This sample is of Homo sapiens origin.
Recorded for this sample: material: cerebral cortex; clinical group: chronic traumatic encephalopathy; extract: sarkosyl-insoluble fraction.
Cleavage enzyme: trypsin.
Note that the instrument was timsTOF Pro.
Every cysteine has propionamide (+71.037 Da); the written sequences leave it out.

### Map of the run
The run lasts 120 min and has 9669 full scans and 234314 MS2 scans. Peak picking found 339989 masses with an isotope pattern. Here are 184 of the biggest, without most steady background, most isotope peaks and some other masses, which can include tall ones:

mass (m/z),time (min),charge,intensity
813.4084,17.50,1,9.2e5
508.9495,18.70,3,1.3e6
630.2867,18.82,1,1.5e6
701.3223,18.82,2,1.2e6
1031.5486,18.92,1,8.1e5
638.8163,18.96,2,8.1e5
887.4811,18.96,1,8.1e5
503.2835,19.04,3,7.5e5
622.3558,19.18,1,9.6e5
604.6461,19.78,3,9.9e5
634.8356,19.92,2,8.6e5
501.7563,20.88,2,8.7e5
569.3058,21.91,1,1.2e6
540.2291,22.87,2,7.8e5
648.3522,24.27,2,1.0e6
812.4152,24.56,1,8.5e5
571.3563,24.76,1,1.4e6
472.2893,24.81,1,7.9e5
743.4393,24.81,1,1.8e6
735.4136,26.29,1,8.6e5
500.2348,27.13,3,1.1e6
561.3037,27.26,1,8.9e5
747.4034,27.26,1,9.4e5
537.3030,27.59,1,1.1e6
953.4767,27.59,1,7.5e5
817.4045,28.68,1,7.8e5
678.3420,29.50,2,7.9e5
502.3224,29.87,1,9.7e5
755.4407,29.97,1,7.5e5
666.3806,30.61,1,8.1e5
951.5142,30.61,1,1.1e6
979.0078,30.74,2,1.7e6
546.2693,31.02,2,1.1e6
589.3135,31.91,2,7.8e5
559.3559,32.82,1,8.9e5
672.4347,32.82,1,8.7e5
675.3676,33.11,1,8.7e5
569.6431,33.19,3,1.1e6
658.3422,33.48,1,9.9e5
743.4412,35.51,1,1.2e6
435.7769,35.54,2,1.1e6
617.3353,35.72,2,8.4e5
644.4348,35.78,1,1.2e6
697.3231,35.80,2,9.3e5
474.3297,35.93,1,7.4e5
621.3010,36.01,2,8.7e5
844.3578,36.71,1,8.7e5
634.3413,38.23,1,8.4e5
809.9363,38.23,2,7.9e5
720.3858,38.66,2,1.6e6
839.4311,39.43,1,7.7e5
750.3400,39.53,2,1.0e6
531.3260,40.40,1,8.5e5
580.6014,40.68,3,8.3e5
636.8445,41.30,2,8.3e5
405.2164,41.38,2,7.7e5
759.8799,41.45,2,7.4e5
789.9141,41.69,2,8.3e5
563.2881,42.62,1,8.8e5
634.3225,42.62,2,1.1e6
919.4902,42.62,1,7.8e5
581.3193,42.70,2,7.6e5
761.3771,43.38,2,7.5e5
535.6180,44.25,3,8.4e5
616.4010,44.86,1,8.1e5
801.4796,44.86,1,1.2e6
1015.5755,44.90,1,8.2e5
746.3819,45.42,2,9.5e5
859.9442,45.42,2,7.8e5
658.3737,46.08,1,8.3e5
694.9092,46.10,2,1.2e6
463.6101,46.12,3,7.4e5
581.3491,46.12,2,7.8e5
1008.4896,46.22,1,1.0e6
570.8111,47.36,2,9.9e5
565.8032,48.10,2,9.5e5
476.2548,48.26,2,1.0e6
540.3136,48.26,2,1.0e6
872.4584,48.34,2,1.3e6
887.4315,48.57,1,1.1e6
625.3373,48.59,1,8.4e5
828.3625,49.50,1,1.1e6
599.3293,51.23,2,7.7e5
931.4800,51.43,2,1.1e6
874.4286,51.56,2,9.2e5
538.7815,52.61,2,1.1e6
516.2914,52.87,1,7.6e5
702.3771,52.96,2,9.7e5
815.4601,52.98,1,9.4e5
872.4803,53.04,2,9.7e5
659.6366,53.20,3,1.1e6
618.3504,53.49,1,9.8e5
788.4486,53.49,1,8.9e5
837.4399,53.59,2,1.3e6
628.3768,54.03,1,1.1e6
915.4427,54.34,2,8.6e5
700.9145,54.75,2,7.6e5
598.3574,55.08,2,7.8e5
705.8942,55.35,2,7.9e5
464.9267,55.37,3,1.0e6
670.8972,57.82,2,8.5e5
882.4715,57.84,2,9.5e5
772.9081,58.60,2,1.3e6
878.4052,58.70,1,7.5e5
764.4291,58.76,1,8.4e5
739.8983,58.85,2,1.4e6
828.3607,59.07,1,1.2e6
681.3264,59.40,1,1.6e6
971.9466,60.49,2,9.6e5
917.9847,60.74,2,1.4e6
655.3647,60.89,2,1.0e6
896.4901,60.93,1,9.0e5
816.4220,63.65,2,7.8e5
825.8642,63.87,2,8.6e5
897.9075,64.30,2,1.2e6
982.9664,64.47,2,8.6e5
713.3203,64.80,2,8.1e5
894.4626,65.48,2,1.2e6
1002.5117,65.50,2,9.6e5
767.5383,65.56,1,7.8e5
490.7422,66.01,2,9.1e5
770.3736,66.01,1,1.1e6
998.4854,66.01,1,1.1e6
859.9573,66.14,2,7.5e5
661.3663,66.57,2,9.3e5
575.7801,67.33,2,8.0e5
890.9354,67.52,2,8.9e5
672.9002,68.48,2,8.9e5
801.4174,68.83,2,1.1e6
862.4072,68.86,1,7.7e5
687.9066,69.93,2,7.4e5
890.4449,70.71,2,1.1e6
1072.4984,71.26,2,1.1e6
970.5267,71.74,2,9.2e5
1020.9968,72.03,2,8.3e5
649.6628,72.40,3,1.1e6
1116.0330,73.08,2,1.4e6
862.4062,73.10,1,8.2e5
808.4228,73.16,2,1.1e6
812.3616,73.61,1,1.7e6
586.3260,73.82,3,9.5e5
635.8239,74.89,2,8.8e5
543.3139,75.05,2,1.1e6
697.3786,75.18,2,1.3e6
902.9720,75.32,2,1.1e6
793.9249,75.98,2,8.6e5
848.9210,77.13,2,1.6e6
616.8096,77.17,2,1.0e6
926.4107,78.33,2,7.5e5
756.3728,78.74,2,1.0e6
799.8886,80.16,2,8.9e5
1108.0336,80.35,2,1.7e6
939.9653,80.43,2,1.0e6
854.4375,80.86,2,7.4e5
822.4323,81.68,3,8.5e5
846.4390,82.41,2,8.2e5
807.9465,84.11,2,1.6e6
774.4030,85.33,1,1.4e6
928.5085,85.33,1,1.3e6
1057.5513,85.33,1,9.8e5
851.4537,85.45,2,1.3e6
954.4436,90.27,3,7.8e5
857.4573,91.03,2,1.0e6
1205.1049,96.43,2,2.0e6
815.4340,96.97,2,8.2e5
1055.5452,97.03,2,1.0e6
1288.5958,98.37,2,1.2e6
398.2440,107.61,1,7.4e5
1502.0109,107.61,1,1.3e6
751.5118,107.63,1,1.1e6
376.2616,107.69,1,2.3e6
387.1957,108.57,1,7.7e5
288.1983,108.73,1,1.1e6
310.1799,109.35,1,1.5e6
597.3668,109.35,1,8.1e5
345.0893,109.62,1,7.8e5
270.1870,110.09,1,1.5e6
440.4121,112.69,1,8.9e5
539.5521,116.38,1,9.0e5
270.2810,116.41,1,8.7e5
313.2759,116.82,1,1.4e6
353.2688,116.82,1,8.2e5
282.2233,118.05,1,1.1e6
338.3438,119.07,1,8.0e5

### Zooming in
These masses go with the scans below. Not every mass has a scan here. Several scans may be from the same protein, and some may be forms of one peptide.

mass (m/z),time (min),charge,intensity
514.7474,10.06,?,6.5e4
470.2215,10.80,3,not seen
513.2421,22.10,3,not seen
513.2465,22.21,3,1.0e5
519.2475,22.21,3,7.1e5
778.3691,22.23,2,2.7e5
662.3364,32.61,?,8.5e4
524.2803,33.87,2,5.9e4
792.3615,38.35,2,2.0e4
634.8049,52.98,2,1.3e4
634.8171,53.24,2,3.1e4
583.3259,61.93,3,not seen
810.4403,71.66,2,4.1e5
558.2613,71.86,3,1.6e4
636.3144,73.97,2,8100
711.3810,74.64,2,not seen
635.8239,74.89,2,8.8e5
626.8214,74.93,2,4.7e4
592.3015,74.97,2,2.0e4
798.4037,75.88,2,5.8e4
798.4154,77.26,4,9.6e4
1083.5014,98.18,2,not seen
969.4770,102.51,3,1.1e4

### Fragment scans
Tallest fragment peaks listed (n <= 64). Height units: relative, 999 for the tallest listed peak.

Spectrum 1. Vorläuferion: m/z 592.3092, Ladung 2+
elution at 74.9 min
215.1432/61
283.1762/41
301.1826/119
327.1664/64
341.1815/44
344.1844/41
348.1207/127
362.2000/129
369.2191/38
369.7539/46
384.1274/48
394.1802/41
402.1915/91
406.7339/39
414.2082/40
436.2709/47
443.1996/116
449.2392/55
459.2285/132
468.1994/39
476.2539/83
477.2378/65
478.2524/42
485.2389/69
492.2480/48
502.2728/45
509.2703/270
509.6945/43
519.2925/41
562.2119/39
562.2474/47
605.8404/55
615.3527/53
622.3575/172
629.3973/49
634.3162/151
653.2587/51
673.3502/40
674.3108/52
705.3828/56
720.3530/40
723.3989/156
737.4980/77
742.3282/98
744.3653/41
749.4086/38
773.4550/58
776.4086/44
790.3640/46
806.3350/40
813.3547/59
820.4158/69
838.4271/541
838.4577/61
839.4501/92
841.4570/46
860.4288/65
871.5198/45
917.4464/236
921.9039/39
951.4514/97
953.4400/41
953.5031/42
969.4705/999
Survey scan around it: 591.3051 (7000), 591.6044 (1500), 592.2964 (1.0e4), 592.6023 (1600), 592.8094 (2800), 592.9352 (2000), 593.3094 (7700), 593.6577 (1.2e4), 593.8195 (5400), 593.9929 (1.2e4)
Assignments:
y3 +NTK: 362.20
y4 +F: 509.27
y5 +L: 622.36
y6 +T: 723.40
y7 +D: 838.43
y8 +M: 969.47
y8++: 485.24
b2 +TL: 215.14
b5 +MDT: 562.25
y4-NH3: 492.25
y6-H2O: 705.38
y7-H2O: 820.42
y8-H2O: 951.45
b4-H2O: 443.20
internal MDT: 348.12
Suggested sequence: TLMDTLFNTK
Estimated confidence: 99%
Protein: Septin-11 (SEPTIN11, Q9NVA2) (or a close relative)

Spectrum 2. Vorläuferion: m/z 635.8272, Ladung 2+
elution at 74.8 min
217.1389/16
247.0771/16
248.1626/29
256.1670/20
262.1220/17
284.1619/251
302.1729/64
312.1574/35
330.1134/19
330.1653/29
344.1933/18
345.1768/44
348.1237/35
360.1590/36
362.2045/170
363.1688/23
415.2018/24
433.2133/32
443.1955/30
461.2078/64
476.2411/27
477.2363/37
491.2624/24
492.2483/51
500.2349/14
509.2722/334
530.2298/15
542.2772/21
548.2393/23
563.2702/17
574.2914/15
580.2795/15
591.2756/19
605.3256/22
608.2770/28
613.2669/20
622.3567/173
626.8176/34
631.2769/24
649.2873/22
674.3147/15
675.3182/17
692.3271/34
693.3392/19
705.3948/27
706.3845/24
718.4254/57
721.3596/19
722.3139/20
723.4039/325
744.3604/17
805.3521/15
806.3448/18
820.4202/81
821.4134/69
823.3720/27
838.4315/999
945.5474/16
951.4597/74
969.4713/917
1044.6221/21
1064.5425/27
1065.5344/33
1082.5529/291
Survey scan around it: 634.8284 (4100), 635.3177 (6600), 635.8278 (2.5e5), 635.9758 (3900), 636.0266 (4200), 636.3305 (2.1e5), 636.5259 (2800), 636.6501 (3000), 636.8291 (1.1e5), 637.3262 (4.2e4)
Relative to scan 1, this peptide measures about 87.04 Da heavier. Shared peaks include scan 1's y3, y4, y5, y6, y7 and y8. Moved by the same mass: that scan's b2 to 302.17 (b3 here), b5 to 649.29 (b6 here).
Assignments:
y2 +TK: 248.16
y3 +N: 362.20
y4 +F: 509.27
y5 +L: 622.36
y6 +T: 723.40
y7 +D: 838.43
y8 +M: 969.47
y9 +L: 1082.55
b3 +STL: 302.17
b4 +M: 433.21
b5 +D: 548.24
b6 +T: 649.29
y3-H2O: 344.19
y3-NH3: 345.18
y4-H2O: 491.26
y4-NH3: 492.25
y5-NH3: 605.33
y6-H2O: 705.39
y6-NH3: 706.38
y7-H2O: 820.42
y8-H2O: 951.46
y9-H2O: 1064.54
y9-NH3: 1065.53
b3-H2O: 284.16
b4-H2O: 415.20
b5-H2O: 530.23
b6-H2O: 631.28
b7-H2O: 744.36
p-H2O++: 626.82
internal MD: 247.08
internal DTL-H2O: 312.16
internal MDT-H2O: 330.11
internal DTL: 330.17
internal MDT: 348.12
internal LMD: 360.16
internal FNT: 363.17
internal TLMD: 461.21
internal DTLF: 477.24
Suggested sequence: STLMDTLFNTK
Estimated confidence: 99%
Protein: Septin-11 (SEPTIN11, Q9NVA2) (or a close relative)

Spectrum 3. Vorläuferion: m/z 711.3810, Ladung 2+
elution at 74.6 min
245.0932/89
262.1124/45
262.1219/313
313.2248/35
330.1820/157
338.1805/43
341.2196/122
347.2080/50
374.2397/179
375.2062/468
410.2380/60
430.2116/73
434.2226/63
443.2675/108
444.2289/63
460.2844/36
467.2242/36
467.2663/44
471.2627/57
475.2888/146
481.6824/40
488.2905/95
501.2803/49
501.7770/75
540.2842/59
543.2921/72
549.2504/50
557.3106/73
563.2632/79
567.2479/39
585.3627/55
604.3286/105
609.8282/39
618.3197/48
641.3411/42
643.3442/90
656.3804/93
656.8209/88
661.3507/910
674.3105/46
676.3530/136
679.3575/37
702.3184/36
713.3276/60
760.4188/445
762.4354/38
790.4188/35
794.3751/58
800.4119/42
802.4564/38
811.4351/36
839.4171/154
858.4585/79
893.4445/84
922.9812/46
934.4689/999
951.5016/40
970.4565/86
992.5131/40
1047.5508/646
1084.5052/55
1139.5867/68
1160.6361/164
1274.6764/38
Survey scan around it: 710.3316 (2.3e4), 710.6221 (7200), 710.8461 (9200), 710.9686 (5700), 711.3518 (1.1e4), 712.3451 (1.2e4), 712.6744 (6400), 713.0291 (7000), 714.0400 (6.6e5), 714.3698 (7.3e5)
Assignments:
y4: 374.24
y5 +T: 475.29
y6 +E: 604.33
y7 +G: 661.35
y8 +V: 760.42
y9 +C: 934.47
y10 +L: 1047.55
y11 +I: 1160.64
y12 +N: 1274.68
b2 +FN: 262.12
b3 +I: 375.21
b4 +L: 488.29
y7-H2O: 643.34
b2-NH3: 245.09
b4-NH3: 471.26
b7-H2O: 800.41
a3: 347.21
internal NIL: 341.22
internal LCVG: 444.23
Suggested sequence: FNILCVGETGIGK
Estimated confidence: 50%
Could also be: FNILCVGETGLGK, 50%
I/L variants: identical fragment masses.
Protein: Septin-11 (SEPTIN11, Q9NVA2) (or a close relative)

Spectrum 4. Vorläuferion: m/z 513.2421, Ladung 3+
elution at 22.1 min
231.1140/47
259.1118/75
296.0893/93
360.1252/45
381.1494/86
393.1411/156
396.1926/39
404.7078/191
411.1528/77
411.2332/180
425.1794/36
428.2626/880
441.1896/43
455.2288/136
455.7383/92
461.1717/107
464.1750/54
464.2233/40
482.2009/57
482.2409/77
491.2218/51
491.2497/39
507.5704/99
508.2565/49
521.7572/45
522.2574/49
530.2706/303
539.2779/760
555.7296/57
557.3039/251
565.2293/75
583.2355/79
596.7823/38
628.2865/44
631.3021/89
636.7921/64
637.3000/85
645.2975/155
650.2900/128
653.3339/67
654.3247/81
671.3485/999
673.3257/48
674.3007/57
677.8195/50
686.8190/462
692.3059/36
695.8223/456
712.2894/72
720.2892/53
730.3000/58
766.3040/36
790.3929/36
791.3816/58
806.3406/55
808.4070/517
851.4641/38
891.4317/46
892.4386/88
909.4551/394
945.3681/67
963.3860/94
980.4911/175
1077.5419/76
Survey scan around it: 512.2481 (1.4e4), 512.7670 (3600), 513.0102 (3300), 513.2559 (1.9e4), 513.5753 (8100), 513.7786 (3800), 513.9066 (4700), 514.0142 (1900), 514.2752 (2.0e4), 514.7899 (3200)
Assignments:
y4: 428.26
y5 +E: 557.30
y6 +N: 671.35
y7 +H: 808.41
y7++: 404.71
y8 +T: 909.46
y8++: 455.23
y9 +A: 980.49
y10 +P: 1077.54
y10++: 539.28
y11++ +D: 596.78
y12++ +S(-h2o): 631.30
y13++ +E: 695.82
b4: 461.17
b7 +PAT: 730.30
b10++ +HNE: 555.73
y4-NH3: 411.23
y6-H2O: 653.33
y6-NH3: 654.32
y7-H2O: 790.39
y7-NH3: 791.38
y7-NH3++: 396.19
y8-NH3: 892.44
y9-NH3++: 482.24
y10-H2O++: 530.27
y13-H2O++: 686.82
b2-H2O: 259.11
b7-H2O: 712.29
b8-H2O++: 425.18
b9-H2O: 963.39
b9-H2O++: 482.20
p-NH3+++: 507.57
internal HNE: 381.15
internal ES(-h2o)DP: 411.15
internal PATHNE: 650.29
Suggested sequence: FES(-h2o)DPATHNEPGVR
Estimated confidence: 55%
Could also be: FESD(-h2o)PATHNEPGVR, 20%; FE(-h2o)SDPATHNEPGVR, 10%
Localization is not certain.
Protein: Septin-11 (SEPTIN11, Q9NVA2)

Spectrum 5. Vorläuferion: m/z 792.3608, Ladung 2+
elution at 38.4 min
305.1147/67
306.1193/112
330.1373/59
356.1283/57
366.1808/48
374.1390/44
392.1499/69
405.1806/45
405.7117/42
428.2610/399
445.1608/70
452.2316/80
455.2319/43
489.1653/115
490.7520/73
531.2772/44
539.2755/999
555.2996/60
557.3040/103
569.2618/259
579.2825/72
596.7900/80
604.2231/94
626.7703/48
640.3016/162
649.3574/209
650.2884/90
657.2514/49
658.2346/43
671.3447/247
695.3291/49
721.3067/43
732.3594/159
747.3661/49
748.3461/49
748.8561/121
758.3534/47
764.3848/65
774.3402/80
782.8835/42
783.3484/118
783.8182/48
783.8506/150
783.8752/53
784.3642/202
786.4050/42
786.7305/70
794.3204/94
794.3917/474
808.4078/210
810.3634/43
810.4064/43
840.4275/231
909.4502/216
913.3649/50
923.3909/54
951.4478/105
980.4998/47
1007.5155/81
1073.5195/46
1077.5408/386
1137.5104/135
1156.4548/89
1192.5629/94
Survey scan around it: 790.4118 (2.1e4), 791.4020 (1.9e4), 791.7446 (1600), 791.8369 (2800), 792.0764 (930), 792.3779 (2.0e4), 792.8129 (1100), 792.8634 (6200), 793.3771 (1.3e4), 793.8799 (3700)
Assignments:
y4: 428.26
y5 +E: 557.30
y6 +N: 671.34
y7 +H: 808.41
y8 +T: 909.45
y8++: 455.23
y9 +A: 980.50
y9++: 490.75
y10 +P: 1077.54
y10++: 539.28
y11 +D: 1192.56
y11++: 596.79
y12++ +S: 640.30
b2 +(fo)-FE: 305.11
b3 +S: 392.15
b5 +DP: 604.22
b8 +ATH: 913.36
b10 +NE: 1156.45
b3-H2O: 374.14
b4-H2O: 489.17
b6-H2O: 657.25
p-H2O++: 783.35
p-NH3++: 783.85
internal PATHNE: 650.29
Suggested sequence: (fo)-FESDPATHNEPGVR
Estimated confidence: 80%
Protein: Septin-11 (SEPTIN11, Q9NVA2), if the peptide is right

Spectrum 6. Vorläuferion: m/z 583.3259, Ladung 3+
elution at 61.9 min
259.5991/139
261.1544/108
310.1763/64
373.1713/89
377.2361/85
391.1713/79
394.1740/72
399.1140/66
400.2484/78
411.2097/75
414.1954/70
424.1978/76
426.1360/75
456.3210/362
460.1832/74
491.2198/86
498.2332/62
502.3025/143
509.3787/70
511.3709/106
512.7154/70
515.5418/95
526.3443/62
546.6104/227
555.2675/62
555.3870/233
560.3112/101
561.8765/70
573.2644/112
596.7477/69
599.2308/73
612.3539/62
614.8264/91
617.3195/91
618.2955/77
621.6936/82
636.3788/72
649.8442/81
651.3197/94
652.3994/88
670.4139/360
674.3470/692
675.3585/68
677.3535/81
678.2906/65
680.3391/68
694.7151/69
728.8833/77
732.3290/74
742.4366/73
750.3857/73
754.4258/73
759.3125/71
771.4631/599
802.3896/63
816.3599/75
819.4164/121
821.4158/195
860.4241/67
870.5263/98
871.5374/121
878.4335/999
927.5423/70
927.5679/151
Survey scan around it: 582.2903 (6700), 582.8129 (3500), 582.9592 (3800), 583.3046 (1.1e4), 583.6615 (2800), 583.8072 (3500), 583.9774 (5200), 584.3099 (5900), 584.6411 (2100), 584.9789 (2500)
Assignments:
y2 +NK: 261.15
y4 +QI: 502.30
y5 +D: 617.32
y6 +G: 674.35
y7 +F: 821.42
y7++: 411.21
y8 +G: 878.43
b4: 456.32
b5 +V: 555.39
b6 +D: 670.41
b7 +T: 771.46
b8 +V: 870.53
b9 +G: 927.54
y8-H2O: 860.42
b6-H2O: 652.40
b7-NH3: 754.43
b7-H2O++: 377.24
b12-H2O++: 614.83
internal DTVG: 373.17
internal GDQI: 414.20
Suggested sequence: KLTIVDTVGFGDQINK
Estimated confidence: 99%
Protein: Septin-11 (SEPTIN11, Q9NVA2)

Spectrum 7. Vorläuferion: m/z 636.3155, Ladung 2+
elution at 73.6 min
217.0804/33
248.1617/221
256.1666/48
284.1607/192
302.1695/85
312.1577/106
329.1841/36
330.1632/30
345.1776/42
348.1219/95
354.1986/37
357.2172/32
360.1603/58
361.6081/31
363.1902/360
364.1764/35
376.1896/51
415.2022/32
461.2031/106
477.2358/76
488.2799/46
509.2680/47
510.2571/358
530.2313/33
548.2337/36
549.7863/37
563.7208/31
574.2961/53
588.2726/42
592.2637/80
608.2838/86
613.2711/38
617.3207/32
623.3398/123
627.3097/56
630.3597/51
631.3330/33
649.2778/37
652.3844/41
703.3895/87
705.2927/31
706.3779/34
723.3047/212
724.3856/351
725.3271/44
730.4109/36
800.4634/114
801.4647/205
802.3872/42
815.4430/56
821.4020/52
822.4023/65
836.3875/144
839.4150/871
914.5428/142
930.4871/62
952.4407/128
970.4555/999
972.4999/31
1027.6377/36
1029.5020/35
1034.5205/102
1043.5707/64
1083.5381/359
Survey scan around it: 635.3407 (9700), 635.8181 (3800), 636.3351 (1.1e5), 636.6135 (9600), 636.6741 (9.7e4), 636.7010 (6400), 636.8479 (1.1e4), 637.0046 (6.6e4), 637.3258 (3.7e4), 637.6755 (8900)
Relative to scan 2, this peptide measures about 0.98 Da heavier. Shared peaks include that scan's b3, b5, b6 and y2. Moved by the same mass: that scan's y3 to 363.19, y4 to 510.26, y5 to 623.34, y6 to 724.39, y7 to 839.42.
Assignments:
y2 +TK: 248.16
y3 +N(deam): 363.19
y4 +F: 510.26
y5 +L: 623.34
y6 +T: 724.39
y7 +D: 839.42
y8 +M: 970.46
y9 +L: 1083.54
b3 +STL: 302.17
b5 +MD: 548.23
b6 +T: 649.28
y3-H2O: 345.18
y6-H2O: 706.38
y7-H2O: 821.40
y8-H2O: 952.44
b3-H2O: 284.16
b4-H2O: 415.20
b5-H2O: 530.23
p-H2O++: 627.31
internal DT: 217.08
internal DTL-H2O: 312.16
internal DTL: 330.16
internal MDT: 348.12
internal LMD: 360.16
internal LFN(deam): 376.19
internal TLMD: 461.20
internal DTLF: 477.24
Suggested sequence: STLMDTLFN(deam)TK
Estimated confidence: 99%
Protein: Septin-11 (SEPTIN11, Q9NVA2) (or a close relative)

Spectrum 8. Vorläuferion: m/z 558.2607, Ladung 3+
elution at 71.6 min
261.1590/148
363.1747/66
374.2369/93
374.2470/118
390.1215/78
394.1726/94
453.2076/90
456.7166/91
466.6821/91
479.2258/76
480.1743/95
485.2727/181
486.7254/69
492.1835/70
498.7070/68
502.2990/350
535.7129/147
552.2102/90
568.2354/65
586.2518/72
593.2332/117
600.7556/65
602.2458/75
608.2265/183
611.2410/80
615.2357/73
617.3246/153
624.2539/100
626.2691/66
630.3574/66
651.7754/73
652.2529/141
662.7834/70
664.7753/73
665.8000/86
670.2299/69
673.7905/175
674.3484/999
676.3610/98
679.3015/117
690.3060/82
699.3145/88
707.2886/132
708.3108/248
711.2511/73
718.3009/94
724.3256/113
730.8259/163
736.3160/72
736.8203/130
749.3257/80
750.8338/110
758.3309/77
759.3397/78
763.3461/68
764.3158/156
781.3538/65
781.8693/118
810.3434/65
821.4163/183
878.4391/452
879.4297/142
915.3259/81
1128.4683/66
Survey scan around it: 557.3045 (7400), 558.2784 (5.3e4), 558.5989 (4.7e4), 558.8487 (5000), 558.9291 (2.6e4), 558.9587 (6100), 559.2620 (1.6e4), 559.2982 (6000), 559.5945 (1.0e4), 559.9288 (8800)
Compared with scan 6, this peptide measures about 75.20 Da lighter. The peaks in common include scan 6's y2, y4, y5, y6, y7 and y8.
Assignments:
y2 +NK: 261.16
y3 +I: 374.24
y4 +Q: 502.30
y5 +D: 617.32
y6 +G: 674.35
y7 +F: 821.42
y8 +G: 878.44
y4-NH3: 485.27
y11-NH3++: 615.24
y12-NH3++: 664.78
Suggested sequence: LTIVDTVGFGDQINK + an iron(III) ion in place of three protons (+52.911 Da) (site open)
Estimated confidence: 90%
Protein: Septin-11 (SEPTIN11, Q9NVA2)

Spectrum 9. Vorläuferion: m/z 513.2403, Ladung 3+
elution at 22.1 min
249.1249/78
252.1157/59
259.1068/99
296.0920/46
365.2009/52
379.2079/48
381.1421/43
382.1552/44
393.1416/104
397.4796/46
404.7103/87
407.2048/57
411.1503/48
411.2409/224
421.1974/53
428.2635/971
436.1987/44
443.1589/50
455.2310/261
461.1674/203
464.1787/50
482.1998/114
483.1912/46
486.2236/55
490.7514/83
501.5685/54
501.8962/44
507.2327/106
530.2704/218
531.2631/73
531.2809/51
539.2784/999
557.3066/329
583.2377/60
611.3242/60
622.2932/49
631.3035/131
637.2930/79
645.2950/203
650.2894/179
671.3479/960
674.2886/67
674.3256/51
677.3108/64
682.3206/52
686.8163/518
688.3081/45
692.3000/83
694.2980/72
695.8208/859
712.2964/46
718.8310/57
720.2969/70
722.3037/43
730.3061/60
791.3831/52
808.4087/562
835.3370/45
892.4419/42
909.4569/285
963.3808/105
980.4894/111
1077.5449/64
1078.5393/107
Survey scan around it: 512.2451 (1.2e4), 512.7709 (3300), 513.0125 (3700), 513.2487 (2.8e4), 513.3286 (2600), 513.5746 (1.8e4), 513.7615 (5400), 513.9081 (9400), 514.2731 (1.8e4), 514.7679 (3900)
Assignments:
y4: 428.26
y5 +E: 557.31
y6 +N: 671.35
y7 +H: 808.41
y7++: 404.71
y8 +T: 909.46
y8++: 455.23
y9 +A: 980.49
y9++: 490.75
y10 +P: 1077.54
y10++: 539.28
y12++ +S(-h2o)D: 631.30
y13++ +E: 695.82
b4: 461.17
b7 +PAT: 730.31
y4-NH3: 411.24
y7-NH3: 791.38
y8-NH3: 892.44
y10-H2O++: 530.27
y12-H2O++: 622.29
y13-H2O++: 686.82
b2-H2O: 259.11
b4-H2O: 443.16
b7-H2O: 712.30
b9-H2O++: 482.20
a2: 249.12
p-H2O+++: 507.23
internal PATH: 407.20
internal ES(-h2o)DP: 411.15
internal PATHNE: 650.29
Suggested sequence: FES(-h2o)DPATHNEPGVR
Estimated confidence: 45%
Could also be: FESD(-h2o)PATHNEPGVR, 40%
Localization is not certain.
Protein: Septin-11 (SEPTIN11, Q9NVA2)

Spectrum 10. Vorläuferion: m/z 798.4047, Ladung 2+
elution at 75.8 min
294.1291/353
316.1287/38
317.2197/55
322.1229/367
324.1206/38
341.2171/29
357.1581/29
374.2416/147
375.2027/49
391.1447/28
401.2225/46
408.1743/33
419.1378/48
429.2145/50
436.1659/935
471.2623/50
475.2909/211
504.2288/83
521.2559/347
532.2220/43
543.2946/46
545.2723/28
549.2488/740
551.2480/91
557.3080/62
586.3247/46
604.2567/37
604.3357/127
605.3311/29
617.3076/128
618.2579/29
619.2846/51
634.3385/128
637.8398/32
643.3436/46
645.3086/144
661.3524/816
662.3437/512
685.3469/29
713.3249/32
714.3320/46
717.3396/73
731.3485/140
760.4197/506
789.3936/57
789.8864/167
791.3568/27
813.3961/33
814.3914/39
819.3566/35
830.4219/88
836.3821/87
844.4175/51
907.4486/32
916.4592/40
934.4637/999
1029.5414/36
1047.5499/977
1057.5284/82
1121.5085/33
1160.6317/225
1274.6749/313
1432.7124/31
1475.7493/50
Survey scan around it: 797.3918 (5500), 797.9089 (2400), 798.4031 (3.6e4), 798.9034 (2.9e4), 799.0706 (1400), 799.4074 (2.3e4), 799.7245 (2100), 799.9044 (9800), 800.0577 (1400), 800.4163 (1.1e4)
Assignments:
y3 +LGK: 317.22
y4 +G: 374.24
y5 +T: 475.29
y6 +E: 604.34
y7 +G: 661.35
y8 +V: 760.42
y9 +C: 934.46
y10 +L: 1047.55
y11 +I: 1160.63
y12 +N: 1274.67
y12++: 637.84
b2 +CF: 322.12
b3 +N: 436.17
b4 +I: 549.25
b5 +L: 662.34
b6 +C: 836.38
b9 +VGE: 1121.51
y6-H2O: 586.32
y7-H2O: 643.34
y9-H2O: 916.46
y10-H2O: 1029.54
b3-NH3: 419.14
b4-NH3: 532.22
b5-NH3: 645.31
b6-NH3: 819.36
a2: 294.13
a3: 408.17
a4: 521.26
a5: 634.34
p-H2O++: 789.39
p-NH3++: 789.89
internal NIL: 341.22
internal FNI: 375.20
internal ILC: 401.22
Suggested sequence: CFNILCVGETGLGK
Estimated confidence: 50%
Could also be: CFNILCVGETGIGK, 50%
I/L variants: identical fragment masses.
Protein: Septin-11 (SEPTIN11, Q9NVA2) (or a close relative)

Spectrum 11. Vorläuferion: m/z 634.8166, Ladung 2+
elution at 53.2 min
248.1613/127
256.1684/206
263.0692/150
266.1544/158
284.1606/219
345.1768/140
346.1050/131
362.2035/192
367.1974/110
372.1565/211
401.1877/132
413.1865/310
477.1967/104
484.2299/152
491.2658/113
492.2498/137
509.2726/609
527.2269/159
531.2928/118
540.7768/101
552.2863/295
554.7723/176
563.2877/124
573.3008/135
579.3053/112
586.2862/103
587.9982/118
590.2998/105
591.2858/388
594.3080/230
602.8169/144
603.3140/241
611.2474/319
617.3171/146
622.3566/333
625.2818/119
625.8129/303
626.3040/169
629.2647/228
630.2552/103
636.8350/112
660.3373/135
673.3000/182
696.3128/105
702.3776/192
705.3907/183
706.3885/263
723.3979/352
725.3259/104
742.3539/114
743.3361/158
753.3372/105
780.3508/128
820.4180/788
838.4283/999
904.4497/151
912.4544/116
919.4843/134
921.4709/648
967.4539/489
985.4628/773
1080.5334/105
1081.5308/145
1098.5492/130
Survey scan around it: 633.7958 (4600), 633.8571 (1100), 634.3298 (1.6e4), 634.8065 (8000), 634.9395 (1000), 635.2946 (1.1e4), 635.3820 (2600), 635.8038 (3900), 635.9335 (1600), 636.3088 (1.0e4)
Assignments:
y2 +TK: 248.16
y3 +N: 362.20
y4 +F: 509.27
y5 +L: 622.36
y6 +T: 723.40
y7 +D: 838.43
y8 +M(ox): 985.46
y9 +L: 1098.55
b3 +ST(-h2o)L: 284.16
y3-NH3: 345.18
y4-H2O: 491.27
y4-NH3: 492.25
y6-H2O: 705.39
y7-H2O: 820.42
y8-CH4SO: 921.47
y8-H2O: 967.45
y8-H2O++: 484.23
y9-H2O: 1080.53
y9-NH3: 1081.53
y9-H2O++: 540.78
b3-H2O: 266.15
b4-CH4SO: 367.20
b4-H2O: 413.19
b6-H2O: 629.26
b7-H2O: 742.35
a3: 256.17
p-CH4SO++: 602.82
p-H2O++: 625.81
p-NH3++: 626.30
internal M(ox)D: 263.07
Suggested sequence: ST(-h2o)LM(ox)DTLFNTK
Estimated confidence: 25%
Could also be: STLM(ox)D(-h2o)TLFNTK, 25%; STLM(ox)DT(-h2o)LFNTK, 20%; S(-h2o)TLM(ox)DTLFNTK, 20%
Localization is not certain.
Protein: Septin-11 (SEPTIN11, Q9NVA2) (or a close relative)

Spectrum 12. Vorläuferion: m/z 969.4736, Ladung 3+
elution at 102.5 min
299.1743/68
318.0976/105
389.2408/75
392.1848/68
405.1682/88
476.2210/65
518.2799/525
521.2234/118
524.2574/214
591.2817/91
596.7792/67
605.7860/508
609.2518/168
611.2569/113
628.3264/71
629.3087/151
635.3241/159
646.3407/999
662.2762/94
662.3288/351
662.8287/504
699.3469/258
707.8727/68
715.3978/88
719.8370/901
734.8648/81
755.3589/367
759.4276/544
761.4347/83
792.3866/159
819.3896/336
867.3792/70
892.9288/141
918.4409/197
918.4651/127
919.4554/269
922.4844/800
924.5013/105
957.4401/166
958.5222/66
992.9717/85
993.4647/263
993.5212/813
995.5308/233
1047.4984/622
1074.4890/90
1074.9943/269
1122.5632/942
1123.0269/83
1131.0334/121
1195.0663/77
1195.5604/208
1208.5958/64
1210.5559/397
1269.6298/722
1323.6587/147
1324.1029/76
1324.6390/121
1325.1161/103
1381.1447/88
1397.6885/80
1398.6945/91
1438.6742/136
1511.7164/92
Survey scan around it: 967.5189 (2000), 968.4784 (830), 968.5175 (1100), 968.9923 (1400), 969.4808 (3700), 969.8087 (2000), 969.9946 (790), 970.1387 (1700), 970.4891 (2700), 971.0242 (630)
Assignments:
y3 +ELK: 389.24
y4 +E: 518.28
y5 +Q: 646.34
y6 +L: 759.43
y7 +Y: 922.48
y8 +A: 993.52
y9 +E: 1122.56
y10 +F: 1269.63
y10++: 635.32
y11 +Q: 1397.69
y11++: 699.35
y12++ +A: 734.86
y13++ +D: 792.39
b3 +DDS: 318.10
b5 +YK: 609.25
b7 +PI: 819.39
b8 +V: 918.47
b9 +E: 1047.50
b9++: 524.26
b10 +Y: 1210.56
b10++: 605.79
b11 +I: 1323.66
b11++: 662.33
b12 +D: 1438.67
b12++: 719.84
b13++ +A: 755.36
b15++ +QF: 892.93
b16++ +E: 957.44
b17++ +A: 992.97
b18++ +Y: 1074.49
b19++ +L: 1131.03
b20++ +Q: 1195.07
b22++ +EE: 1324.10
y5-H2O: 628.33
y5-NH3: 629.31
b10-H2O++: 596.78
internal VEY: 392.18
internal EYID: 521.22
internal PIVEYI: 715.40
b11++ 13C: 662.83
b20++ 13C: 1195.56
y11 13C: 1398.69
Suggested sequence: DDSYKPIVEYIDAQFEAYLQEELK
Estimated confidence: 99%
Protein: Septin-11 (SEPTIN11, Q9NVA2)

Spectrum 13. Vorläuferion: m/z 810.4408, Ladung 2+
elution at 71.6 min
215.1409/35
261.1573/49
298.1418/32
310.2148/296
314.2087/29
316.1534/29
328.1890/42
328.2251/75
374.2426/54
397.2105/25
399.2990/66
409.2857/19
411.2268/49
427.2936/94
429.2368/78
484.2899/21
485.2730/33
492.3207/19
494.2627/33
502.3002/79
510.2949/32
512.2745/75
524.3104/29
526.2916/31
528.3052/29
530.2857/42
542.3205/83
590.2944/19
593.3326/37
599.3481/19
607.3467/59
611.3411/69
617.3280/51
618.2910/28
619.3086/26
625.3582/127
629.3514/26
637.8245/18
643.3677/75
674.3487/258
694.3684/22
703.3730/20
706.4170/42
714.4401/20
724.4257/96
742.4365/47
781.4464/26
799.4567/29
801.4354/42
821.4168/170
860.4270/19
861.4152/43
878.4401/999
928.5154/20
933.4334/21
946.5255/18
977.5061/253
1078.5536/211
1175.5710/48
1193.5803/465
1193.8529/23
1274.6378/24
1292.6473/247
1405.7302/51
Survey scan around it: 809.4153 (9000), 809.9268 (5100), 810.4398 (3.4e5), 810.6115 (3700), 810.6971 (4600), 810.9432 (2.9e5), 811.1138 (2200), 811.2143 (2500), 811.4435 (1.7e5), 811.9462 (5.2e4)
Relative to scan 8, the neutral mass is about 52.89 Da lighter. Recurring here: scan 8's y2, y3, y4, y5, y6, y7 and y8.
Assignments:
y2 +NK: 261.16
y3 +I: 374.24
y4 +Q: 502.30
y5 +D: 617.33
y6 +G: 674.35
y7 +F: 821.42
y8 +G: 878.44
y9 +V: 977.51
y10 +T: 1078.55
y11 +D: 1193.58
y12 +V: 1292.65
y13 +I: 1405.73
y13++: 703.37
b2 +LT: 215.14
b3 +I: 328.23
b4 +V: 427.29
b5 +D: 542.32
b6 +T: 643.37
b7 +V: 742.44
b8 +G: 799.46
b9 +F: 946.53
y4-H2O: 484.29
y4-NH3: 485.27
y8-H2O: 860.43
y8-NH3: 861.42
y11-H2O: 1175.57
y12-H2O: 1274.64
y12-H2O++: 637.82
y13-H2O++: 694.37
b3-H2O: 310.21
b4-H2O: 409.29
b5-H2O: 524.31
b6-H2O: 625.36
b7-H2O: 724.43
b8-H2O: 781.45
b9-H2O: 928.52
a4: 399.30
a7: 714.44
p-H2O++: 801.44
internal VDT-H2O: 298.14
internal TIV: 314.21
internal VDT: 316.15
internal IVD: 328.19
internal TIVD: 429.24
Suggested sequence: LTIVDTVGFGDQINK
Estimated confidence: 99%
Protein: Septin-11 (SEPTIN11, Q9NVA2)

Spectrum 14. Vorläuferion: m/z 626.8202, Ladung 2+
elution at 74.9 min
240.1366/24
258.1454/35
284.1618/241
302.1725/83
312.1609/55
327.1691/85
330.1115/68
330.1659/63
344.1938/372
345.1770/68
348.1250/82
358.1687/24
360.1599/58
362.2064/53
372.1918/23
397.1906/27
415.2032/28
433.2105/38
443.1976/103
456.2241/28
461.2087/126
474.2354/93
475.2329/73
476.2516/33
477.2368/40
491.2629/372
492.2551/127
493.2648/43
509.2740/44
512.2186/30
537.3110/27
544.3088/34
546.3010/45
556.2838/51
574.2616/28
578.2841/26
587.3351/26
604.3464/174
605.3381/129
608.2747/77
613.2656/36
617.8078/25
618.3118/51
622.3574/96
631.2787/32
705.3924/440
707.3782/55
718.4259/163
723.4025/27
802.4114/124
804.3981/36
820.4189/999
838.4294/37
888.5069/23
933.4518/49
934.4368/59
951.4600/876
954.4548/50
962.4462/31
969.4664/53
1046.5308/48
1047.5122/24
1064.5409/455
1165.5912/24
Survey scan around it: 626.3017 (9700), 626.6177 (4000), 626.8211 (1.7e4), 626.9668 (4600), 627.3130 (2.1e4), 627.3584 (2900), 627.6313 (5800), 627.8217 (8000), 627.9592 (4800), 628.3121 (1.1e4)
Against scan 2, the neutral mass is about 18.01 Da lighter. Recurring here: scan 2's b3 and b4. Moved by the same mass: scan 2's y3 to 344.19, y4 to 491.26, y5 to 604.35, y6 to 705.39, y7 to 820.42.
Assignments:
y3 +NT(-h2o)K: 344.19
y4 +F: 491.26
y5 +L: 604.35
y6 +T: 705.39
y7 +D: 820.42
y8 +M: 951.46
y9 +L: 1064.54
y10 +T: 1165.59
b3 +STL: 302.17
b4 +M: 433.21
y3-NH3: 327.17
y4-NH3: 474.24
y7-H2O: 802.41
y8-H2O: 933.45
y8-NH3: 934.44
y9-H2O: 1046.53
y9-NH3: 1047.51
b3-H2O: 284.16
b4-H2O: 415.20
b6-H2O: 631.28
p-H2O++: 617.81
internal MDT-H2O: 330.11
internal DTL: 330.17
internal MDT: 348.13
internal LMD: 360.16
internal TLF: 362.21
internal TLMD: 461.21
internal TLFN: 476.25
internal DTLF: 477.24
Suggested sequence: STLMDTLFNT(-h2o)K
Estimated confidence: 70%
Could also be: STLMDT(-h2o)LFNTK, 10%
Localization is not certain.
Protein: Septin-11 (SEPTIN11, Q9NVA2) (or a close relative), if the peptide is right

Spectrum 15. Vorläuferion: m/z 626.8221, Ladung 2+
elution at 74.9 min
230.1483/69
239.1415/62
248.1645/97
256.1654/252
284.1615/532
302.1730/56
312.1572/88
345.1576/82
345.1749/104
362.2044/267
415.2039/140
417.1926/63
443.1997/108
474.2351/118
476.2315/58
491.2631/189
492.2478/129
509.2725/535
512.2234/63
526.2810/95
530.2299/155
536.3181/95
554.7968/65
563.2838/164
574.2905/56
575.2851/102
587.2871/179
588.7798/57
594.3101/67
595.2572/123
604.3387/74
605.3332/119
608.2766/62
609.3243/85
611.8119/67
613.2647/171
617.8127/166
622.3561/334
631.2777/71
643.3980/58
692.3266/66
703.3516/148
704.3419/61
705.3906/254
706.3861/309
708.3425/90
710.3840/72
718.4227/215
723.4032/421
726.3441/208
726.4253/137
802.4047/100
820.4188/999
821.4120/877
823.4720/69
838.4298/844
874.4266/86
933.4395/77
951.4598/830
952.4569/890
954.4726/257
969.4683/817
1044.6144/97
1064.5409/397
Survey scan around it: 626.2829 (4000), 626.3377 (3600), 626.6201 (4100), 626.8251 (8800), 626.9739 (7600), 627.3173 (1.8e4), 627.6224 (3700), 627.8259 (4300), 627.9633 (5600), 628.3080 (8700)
Compared with scan 2, this peptide measures about 18.01 Da lighter. Shared peaks include scan 2's b3, y2, y3, y4, y5 and y6. Shifted by that mass: scan 2's b5 to 530.23, b6 to 631.28, y7 to 820.42, y8 to 951.46, y9 to 1064.54.
Assignments:
y2 +TK: 248.16
y3 +N: 362.20
y4 +F: 509.27
y5 +L: 622.36
y6 +T: 723.40
y7 +D(-h2o): 820.42
y8 +M: 951.46
y8++: 476.23
y9 +L: 1064.54
b3 +STL: 302.17
b5 +MD(-h2o): 530.23
b6 +T: 631.28
y2-H2O: 230.15
y3-NH3: 345.17
y4-H2O: 491.26
y4-NH3: 492.25
y5-H2O: 604.34
y5-NH3: 605.33
y6-H2O: 705.39
y6-NH3: 706.39
y7-H2O: 802.40
y8-H2O: 933.44
y10-H2O++: 574.29
b3-H2O: 284.16
b4-H2O: 415.20
b5-H2O: 512.22
b6-H2O: 613.26
b7-H2O: 726.34
p-H2O++: 617.81
internal D(-h2o)TL: 312.16
internal TLMD(-h2o): 443.20
y8 13C: 952.46
Suggested sequence: STLMD(-h2o)TLFNTK
Estimated confidence: 80%
Protein: Septin-11 (SEPTIN11, Q9NVA2) (or a close relative), if the peptide is right

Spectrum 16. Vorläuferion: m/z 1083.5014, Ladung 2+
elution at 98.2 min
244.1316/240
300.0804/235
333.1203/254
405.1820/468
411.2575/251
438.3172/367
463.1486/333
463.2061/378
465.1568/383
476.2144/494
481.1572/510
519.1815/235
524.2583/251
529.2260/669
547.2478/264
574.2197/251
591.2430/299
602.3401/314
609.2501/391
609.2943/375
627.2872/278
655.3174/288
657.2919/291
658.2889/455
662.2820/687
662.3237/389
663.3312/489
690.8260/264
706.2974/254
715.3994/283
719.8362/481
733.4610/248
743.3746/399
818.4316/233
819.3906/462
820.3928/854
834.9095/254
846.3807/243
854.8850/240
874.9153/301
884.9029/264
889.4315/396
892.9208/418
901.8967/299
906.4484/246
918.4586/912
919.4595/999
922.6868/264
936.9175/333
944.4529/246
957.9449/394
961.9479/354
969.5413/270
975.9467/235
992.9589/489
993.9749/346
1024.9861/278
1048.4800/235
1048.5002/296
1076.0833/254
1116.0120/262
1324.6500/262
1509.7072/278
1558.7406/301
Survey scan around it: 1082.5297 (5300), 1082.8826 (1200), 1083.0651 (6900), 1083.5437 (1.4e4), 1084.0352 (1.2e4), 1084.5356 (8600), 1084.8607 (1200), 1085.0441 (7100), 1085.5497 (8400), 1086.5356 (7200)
Against scan 12, this peptide measures about 740.41 Da lighter. Recurring here: that scan's b5, b7, b8, b9++, b11++, b12++, b15++ and b17++. Moved by the same mass: scan 12's y10 to 529.23 (y4 here), y11 to 657.29 (y5 here).
Assignments:
y4: 529.23
y5 +Q: 657.29
b4: 481.16
b5 +K: 609.25
b6 +P: 706.30
b7 +I: 819.39
b8 +V: 918.46
b9++ +E: 524.26
b11++ +YI: 662.32
b12++ +D: 719.84
b13 +A: 1509.71
b15++ +QF: 892.92
b17++ +EA: 992.96
y14-NH3++: 834.91
b3-H2O: 300.08
b4-H2O: 463.15
b5-H2O: 591.24
internal AQFE: 476.21
internal PIVEYI: 715.40
b8 13C: 919.46
Suggested sequence: DDSYKPIVEYIDAQFEAY
Estimated confidence: 99%
Protein: Septin-11 (SEPTIN11, Q9NVA2)

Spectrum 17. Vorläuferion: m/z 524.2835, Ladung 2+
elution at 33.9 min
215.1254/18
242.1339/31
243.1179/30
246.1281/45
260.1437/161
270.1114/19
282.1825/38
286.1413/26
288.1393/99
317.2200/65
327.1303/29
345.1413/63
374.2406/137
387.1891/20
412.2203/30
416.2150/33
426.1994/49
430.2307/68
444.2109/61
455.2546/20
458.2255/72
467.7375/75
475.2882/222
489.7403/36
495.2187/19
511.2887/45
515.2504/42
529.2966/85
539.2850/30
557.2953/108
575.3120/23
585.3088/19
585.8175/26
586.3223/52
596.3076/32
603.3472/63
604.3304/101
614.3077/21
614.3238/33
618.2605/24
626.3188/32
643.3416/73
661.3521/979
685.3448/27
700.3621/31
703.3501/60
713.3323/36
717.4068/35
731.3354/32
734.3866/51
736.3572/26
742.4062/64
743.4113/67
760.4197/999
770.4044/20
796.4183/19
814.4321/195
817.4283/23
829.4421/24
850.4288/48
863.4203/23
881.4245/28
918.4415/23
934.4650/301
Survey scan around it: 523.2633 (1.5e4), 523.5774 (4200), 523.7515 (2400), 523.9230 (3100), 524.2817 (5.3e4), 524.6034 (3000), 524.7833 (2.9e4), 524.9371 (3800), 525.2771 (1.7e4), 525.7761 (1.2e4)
Assignments:
y3 +IGK: 317.22
y4 +G: 374.24
y5 +T: 475.29
y6 +E: 604.33
y7 +G: 661.35
y8 +V: 760.42
y9 +C: 934.47
y9++: 467.74
b2 +LC: 288.14
b7: 731.34
y6-H2O: 586.32
y7-H2O: 643.34
y8-H2O: 742.41
b7-H2O: 713.33
a2: 260.14
a7: 703.35
internal VGE: 286.14
internal GETG: 345.14
internal VGET: 387.19
Suggested sequence: LCVGETGIGK
Estimated confidence: 50%
Could also be: LCVGETGLGK, 50%
I/L variants: identical fragment masses.
Protein: Septin-11 (SEPTIN11, Q9NVA2) (or a close relative)

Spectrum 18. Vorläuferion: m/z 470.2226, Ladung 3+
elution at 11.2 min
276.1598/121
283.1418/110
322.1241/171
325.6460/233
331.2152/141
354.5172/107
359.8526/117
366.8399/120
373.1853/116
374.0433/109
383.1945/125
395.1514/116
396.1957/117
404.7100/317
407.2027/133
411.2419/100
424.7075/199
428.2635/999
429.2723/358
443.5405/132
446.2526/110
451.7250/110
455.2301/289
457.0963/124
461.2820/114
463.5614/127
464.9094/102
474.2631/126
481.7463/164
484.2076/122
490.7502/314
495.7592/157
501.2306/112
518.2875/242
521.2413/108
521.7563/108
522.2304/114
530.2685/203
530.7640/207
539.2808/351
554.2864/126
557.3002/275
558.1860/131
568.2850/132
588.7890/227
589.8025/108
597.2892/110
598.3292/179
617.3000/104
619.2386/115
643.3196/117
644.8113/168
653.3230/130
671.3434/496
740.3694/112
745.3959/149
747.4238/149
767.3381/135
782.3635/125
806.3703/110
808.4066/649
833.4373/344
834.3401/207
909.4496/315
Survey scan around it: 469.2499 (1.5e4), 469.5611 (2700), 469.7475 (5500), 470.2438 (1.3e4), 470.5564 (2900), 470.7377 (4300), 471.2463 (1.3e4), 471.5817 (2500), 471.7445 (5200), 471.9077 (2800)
Assignments:
y3 +GVR: 331.22
y4 +P: 428.26
y5 +E: 557.30
y6 +N: 671.34
y7 +H: 808.41
y7++: 404.71
y8 +T: 909.45
y8++: 455.23
y9++ +A: 490.75
y10++ +P: 539.28
y10+++: 359.85
y4-NH3: 411.24
y7-NH3++: 396.20
y9-H2O++: 481.75
y10-H2O++: 530.27
y10-NH3++: 530.76
b8-H2O: 834.34
internal EPGV: 383.19
internal PATH: 407.20
Suggested sequence: ESDPATHNEPGVR
Estimated confidence: 99%
Protein: Septin-11 (SEPTIN11, Q9NVA2)

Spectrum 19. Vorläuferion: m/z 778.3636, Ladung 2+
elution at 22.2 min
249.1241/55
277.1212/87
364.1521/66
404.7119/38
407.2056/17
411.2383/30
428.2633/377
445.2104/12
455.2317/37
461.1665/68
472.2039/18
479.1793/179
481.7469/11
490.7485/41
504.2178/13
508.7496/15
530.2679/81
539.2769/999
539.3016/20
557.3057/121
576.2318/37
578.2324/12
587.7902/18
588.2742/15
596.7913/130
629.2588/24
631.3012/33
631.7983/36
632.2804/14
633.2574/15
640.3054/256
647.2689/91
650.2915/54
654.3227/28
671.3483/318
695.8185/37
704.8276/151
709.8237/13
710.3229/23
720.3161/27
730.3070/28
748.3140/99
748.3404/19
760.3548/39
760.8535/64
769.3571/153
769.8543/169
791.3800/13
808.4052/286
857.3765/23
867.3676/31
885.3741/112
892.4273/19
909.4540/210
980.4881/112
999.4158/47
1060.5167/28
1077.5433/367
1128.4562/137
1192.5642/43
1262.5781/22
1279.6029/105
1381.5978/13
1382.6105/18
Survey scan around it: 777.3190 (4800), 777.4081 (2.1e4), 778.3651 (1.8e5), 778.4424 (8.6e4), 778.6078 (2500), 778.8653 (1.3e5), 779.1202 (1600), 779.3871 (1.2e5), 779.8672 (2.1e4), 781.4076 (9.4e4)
Compared with scan 18, the neutral mass is about 147.07 Da heavier. Shared peaks include scan 18's y5, y6, y7, y7++, y8, y8++, y9++ and y10++.
Assignments:
y4: 428.26
y5 +E: 557.31
y6 +N: 671.35
y7 +H: 808.41
y7++: 404.71
y8 +T: 909.45
y8++: 455.23
y9 +A: 980.49
y9++: 490.75
y10 +P: 1077.54
y10++: 539.28
y11 +D: 1192.56
y11++: 596.79
y12 +S: 1279.60
y12++: 640.31
y13++ +E: 704.83
b2 +FE: 277.12
b3 +S: 364.15
b4 +D: 479.18
b5 +P: 576.23
b6 +A: 647.27
b7 +T: 748.31
b8 +H: 885.37
b9 +N: 999.42
b10 +E: 1128.46
b13 +PGV: 1381.60
y4-NH3: 411.24
y5-H2O: 539.30
y6-NH3: 654.32
y7-NH3: 791.38
y8-NH3: 892.43
y9-H2O++: 481.75
y10-NH3: 1060.52
y10-H2O++: 530.27
y11-H2O++: 587.79
y11-NH3++: 588.27
y12-NH3: 1262.58
y12-H2O++: 631.30
y12-NH3++: 631.80
y13-H2O++: 695.82
b4-H2O: 461.17
b6-H2O: 629.26
b7-H2O: 730.31
b8-H2O: 867.37
b12-NH3++: 633.26
a2: 249.12
a7: 720.32
a8: 857.38
p-H2O++: 769.36
p-NH3++: 769.85
internal PATH: 407.21
internal PATHNE: 650.29
b13 13C: 1382.61
Suggested sequence: FESDPATHNEPGVR
Estimated confidence: 99%
Protein: Septin-11 (SEPTIN11, Q9NVA2)

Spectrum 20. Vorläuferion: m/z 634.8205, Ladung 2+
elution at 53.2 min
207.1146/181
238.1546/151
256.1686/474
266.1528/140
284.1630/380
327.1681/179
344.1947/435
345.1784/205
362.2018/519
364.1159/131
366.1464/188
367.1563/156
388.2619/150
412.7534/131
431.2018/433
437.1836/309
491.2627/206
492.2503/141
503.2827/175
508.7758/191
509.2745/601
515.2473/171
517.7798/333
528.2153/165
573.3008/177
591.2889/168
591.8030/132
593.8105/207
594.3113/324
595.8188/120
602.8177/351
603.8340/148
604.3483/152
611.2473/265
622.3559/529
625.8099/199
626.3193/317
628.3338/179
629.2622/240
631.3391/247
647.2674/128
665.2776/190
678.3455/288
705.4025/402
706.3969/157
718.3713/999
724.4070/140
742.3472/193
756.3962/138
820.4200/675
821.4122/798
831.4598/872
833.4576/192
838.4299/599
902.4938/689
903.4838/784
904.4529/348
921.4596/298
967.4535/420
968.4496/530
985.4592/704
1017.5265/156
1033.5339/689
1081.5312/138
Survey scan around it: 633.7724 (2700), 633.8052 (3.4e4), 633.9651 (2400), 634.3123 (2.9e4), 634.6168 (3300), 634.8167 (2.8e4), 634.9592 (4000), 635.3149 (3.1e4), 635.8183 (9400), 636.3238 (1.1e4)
Assignments: none made
Suggested sequence: unknown

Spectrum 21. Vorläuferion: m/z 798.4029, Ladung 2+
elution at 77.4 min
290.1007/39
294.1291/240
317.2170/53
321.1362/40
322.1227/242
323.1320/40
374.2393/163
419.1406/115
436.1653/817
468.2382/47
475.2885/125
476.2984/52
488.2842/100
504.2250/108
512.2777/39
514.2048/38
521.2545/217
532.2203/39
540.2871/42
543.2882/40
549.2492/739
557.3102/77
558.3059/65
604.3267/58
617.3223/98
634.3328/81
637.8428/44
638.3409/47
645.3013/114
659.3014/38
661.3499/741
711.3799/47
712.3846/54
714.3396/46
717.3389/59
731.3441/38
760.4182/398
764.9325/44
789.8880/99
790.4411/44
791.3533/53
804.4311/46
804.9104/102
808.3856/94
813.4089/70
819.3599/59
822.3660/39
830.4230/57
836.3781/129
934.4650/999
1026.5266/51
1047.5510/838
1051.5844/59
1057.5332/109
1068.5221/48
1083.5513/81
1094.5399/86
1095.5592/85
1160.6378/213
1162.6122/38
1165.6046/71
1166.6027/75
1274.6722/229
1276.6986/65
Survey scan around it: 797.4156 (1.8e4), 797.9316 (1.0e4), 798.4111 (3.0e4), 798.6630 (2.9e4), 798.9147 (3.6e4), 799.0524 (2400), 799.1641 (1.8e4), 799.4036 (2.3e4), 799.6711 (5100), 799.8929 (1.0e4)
Assignments:
y3 +LGK: 317.22
y4 +G: 374.24
y5 +T: 475.29
y6 +E: 604.33
y7 +G: 661.35
y8 +V: 760.42
y9 +C: 934.47
y10 +L: 1047.55
y11 +I: 1160.64
y12 +N: 1274.67
y12++: 637.84
y13++ +F: 711.38
b2 +CF: 322.12
b3 +N: 436.17
b4 +I: 549.25
b6 +LC: 836.38
b3-NH3: 419.14
b4-NH3: 532.22
b5-NH3: 645.30
b6-NH3: 819.36
a2: 294.13
a4: 521.25
a6: 808.39
p-NH3++: 789.89
internal FNIL: 488.28
y12++ 13C: 638.34
Suggested sequence: CFNILCVGETGLGK
Estimated confidence: 50%
Could also be: CFNILCVGETGIGK, 50%
I/L variants: identical fragment masses.
Protein: Septin-11 (SEPTIN11, Q9NVA2) (or a close relative)

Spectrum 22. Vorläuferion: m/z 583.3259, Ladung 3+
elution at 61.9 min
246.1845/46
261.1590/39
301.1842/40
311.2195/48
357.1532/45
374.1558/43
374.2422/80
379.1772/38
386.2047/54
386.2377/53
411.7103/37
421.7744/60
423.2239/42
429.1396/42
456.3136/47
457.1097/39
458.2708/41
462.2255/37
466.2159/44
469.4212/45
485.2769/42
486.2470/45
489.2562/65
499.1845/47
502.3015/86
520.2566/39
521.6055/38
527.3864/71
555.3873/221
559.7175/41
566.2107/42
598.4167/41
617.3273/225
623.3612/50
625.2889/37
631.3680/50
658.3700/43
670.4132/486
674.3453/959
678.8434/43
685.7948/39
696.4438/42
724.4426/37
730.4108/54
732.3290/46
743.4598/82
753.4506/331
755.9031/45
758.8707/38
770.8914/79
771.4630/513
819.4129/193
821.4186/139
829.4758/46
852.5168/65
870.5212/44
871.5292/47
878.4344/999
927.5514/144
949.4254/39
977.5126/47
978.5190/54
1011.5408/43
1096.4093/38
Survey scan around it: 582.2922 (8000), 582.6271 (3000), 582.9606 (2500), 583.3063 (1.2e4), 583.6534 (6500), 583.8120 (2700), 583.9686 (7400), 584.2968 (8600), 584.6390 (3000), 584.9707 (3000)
Same precursor as scan 6 and at about the same time. Shared peaks include that scan's b8, b9, y2, y4, y5, y6, y7 and y8.
Assignments:
y2 +NK: 261.16
y3 +I: 374.24
y4 +Q: 502.30
y5 +D: 617.33
y6 +G: 674.35
y7 +F: 821.42
y8 +G: 878.43
y9 +V: 977.51
y9++: 489.26
b4: 456.31
b5 +V: 555.39
b6 +D: 670.41
b7 +T: 771.46
b7++: 386.24
b8 +V: 870.52
b9 +G: 927.55
y4-NH3: 485.28
b7-H2O: 753.45
b8-H2O: 852.52
b8 13C: 871.53
y9 13C: 978.52
Suggested sequence: KLTIVDTVGFGDQINK
Estimated confidence: 99%
Protein: Septin-11 (SEPTIN11, Q9NVA2)

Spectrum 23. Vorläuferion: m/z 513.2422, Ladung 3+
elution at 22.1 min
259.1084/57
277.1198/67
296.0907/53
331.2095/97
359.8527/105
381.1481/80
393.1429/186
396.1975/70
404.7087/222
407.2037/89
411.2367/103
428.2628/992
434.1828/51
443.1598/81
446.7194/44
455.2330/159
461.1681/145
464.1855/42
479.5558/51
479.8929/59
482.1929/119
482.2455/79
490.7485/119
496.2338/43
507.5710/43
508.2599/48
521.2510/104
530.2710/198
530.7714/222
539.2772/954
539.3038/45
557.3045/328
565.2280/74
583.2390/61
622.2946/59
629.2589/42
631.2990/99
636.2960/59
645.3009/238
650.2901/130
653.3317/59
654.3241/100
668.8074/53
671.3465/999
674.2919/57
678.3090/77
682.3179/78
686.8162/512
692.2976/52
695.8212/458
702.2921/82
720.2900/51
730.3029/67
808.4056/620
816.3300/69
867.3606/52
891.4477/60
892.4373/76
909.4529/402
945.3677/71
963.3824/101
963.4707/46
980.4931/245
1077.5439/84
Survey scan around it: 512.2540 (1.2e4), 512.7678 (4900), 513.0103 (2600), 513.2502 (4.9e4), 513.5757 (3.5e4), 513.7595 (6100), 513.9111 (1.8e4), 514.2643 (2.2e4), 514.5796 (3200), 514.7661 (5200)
Assignments:
y3 +GVR: 331.21
y4 +P: 428.26
y5 +E: 557.30
y6 +N: 671.35
y7 +H: 808.41
y7++: 404.71
y8 +T: 909.45
y8++: 455.23
y9 +A: 980.49
y9++: 490.75
y10 +P: 1077.54
y10++: 539.28
y12++ +S(-h2o)D: 631.30
y13++ +E: 695.82
b2 +FE: 277.12
b4 +S(-h2o)D: 461.17
b6 +PA: 629.26
b7 +T: 730.30
b8 +H: 867.36
b8++: 434.18
y4-NH3: 411.24
y6-H2O: 653.33
y6-NH3: 654.32
y7-NH3++: 396.20
y8-H2O: 891.45
y8-NH3: 892.44
y8-NH3++: 446.72
y9-NH3: 963.47
y10-H2O++: 530.27
y12-H2O++: 622.29
y13-H2O++: 686.82
b2-H2O: 259.11
b4-H2O: 443.16
p-NH3+++: 507.57
internal PATH: 407.20
internal PATHN: 521.25
internal PATHNE: 650.29
y10-H2O++ 13C: 530.77
Suggested sequence: FES(-h2o)DPATHNEPGVR
Estimated confidence: 45%
Could also be: FESD(-h2o)PATHNEPGVR, 40%
Localization is not certain.
Protein: Septin-11 (SEPTIN11, Q9NVA2)

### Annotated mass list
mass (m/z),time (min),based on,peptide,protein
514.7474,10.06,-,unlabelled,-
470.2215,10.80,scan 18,ESDPATHNEPGVR,SEPTIN11
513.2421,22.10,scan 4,FES(-h2o)DPATHNEPGVR (site uncertain),SEPTIN11
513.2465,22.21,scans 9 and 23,FES(-h2o)DPATHNEPGVR (site uncertain),SEPTIN11
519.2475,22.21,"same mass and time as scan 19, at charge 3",FESDPATHNEPGVR,SEPTIN11
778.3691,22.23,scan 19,FESDPATHNEPGVR,SEPTIN11
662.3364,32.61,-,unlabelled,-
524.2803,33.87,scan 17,LCVGETGIGK (I or L uncertain),SEPTIN11 (or a close relative)
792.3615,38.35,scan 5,(fo)-FESDPATHNEPGVR (uncertain),"SEPTIN11, if the peptide is right"
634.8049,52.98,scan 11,ST(-h2o)LM(ox)DTLFNTK (site uncertain),SEPTIN11 (or a close relative)
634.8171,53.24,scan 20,unlabelled,-
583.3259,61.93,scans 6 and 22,KLTIVDTVGFGDQINK,SEPTIN11
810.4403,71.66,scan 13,LTIVDTVGFGDQINK,SEPTIN11
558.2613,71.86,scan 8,LTIVDTVGFGDQINK + an iron(III) ion in place of three protons (+52.911 Da) (site open),SEPTIN11
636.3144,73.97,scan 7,STLMDTLFN(deam)TK,SEPTIN11 (or a close relative)
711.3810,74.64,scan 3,FNILCVGETGIGK (I or L uncertain),SEPTIN11 (or a close relative)
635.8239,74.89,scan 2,STLMDTLFNTK,SEPTIN11 (or a close relative)
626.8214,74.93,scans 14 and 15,STLMD(-h2o)TLFNTK (uncertain),"SEPTIN11 (or a close relative), if the peptide is right"
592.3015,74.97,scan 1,TLMDTLFNTK,SEPTIN11 (or a close relative)
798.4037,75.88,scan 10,CFNILCVGETGLGK (I or L uncertain),SEPTIN11 (or a close relative)
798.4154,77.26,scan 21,CFNILCVGETGLGK (I or L uncertain),SEPTIN11 (or a close relative)
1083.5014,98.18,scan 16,DDSYKPIVEYIDAQFEAY,SEPTIN11
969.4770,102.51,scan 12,DDSYKPIVEYIDAQFEAYLQEELK,SEPTIN11

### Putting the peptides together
- Scans 1, 2, 3, 4, 6, 7, 8, 9, 10, 11, 12, 13, 16, 17, 18, 19, 21, 22 and 23: 11 peptides of Septin-11 (SEPTIN11, Q9NVA2). These scans cover residues 41-79 and 95-134 of its 429 residues. 5 of the peptides could also come from a close relative. Scans 5, 14 and 15 may belong here too.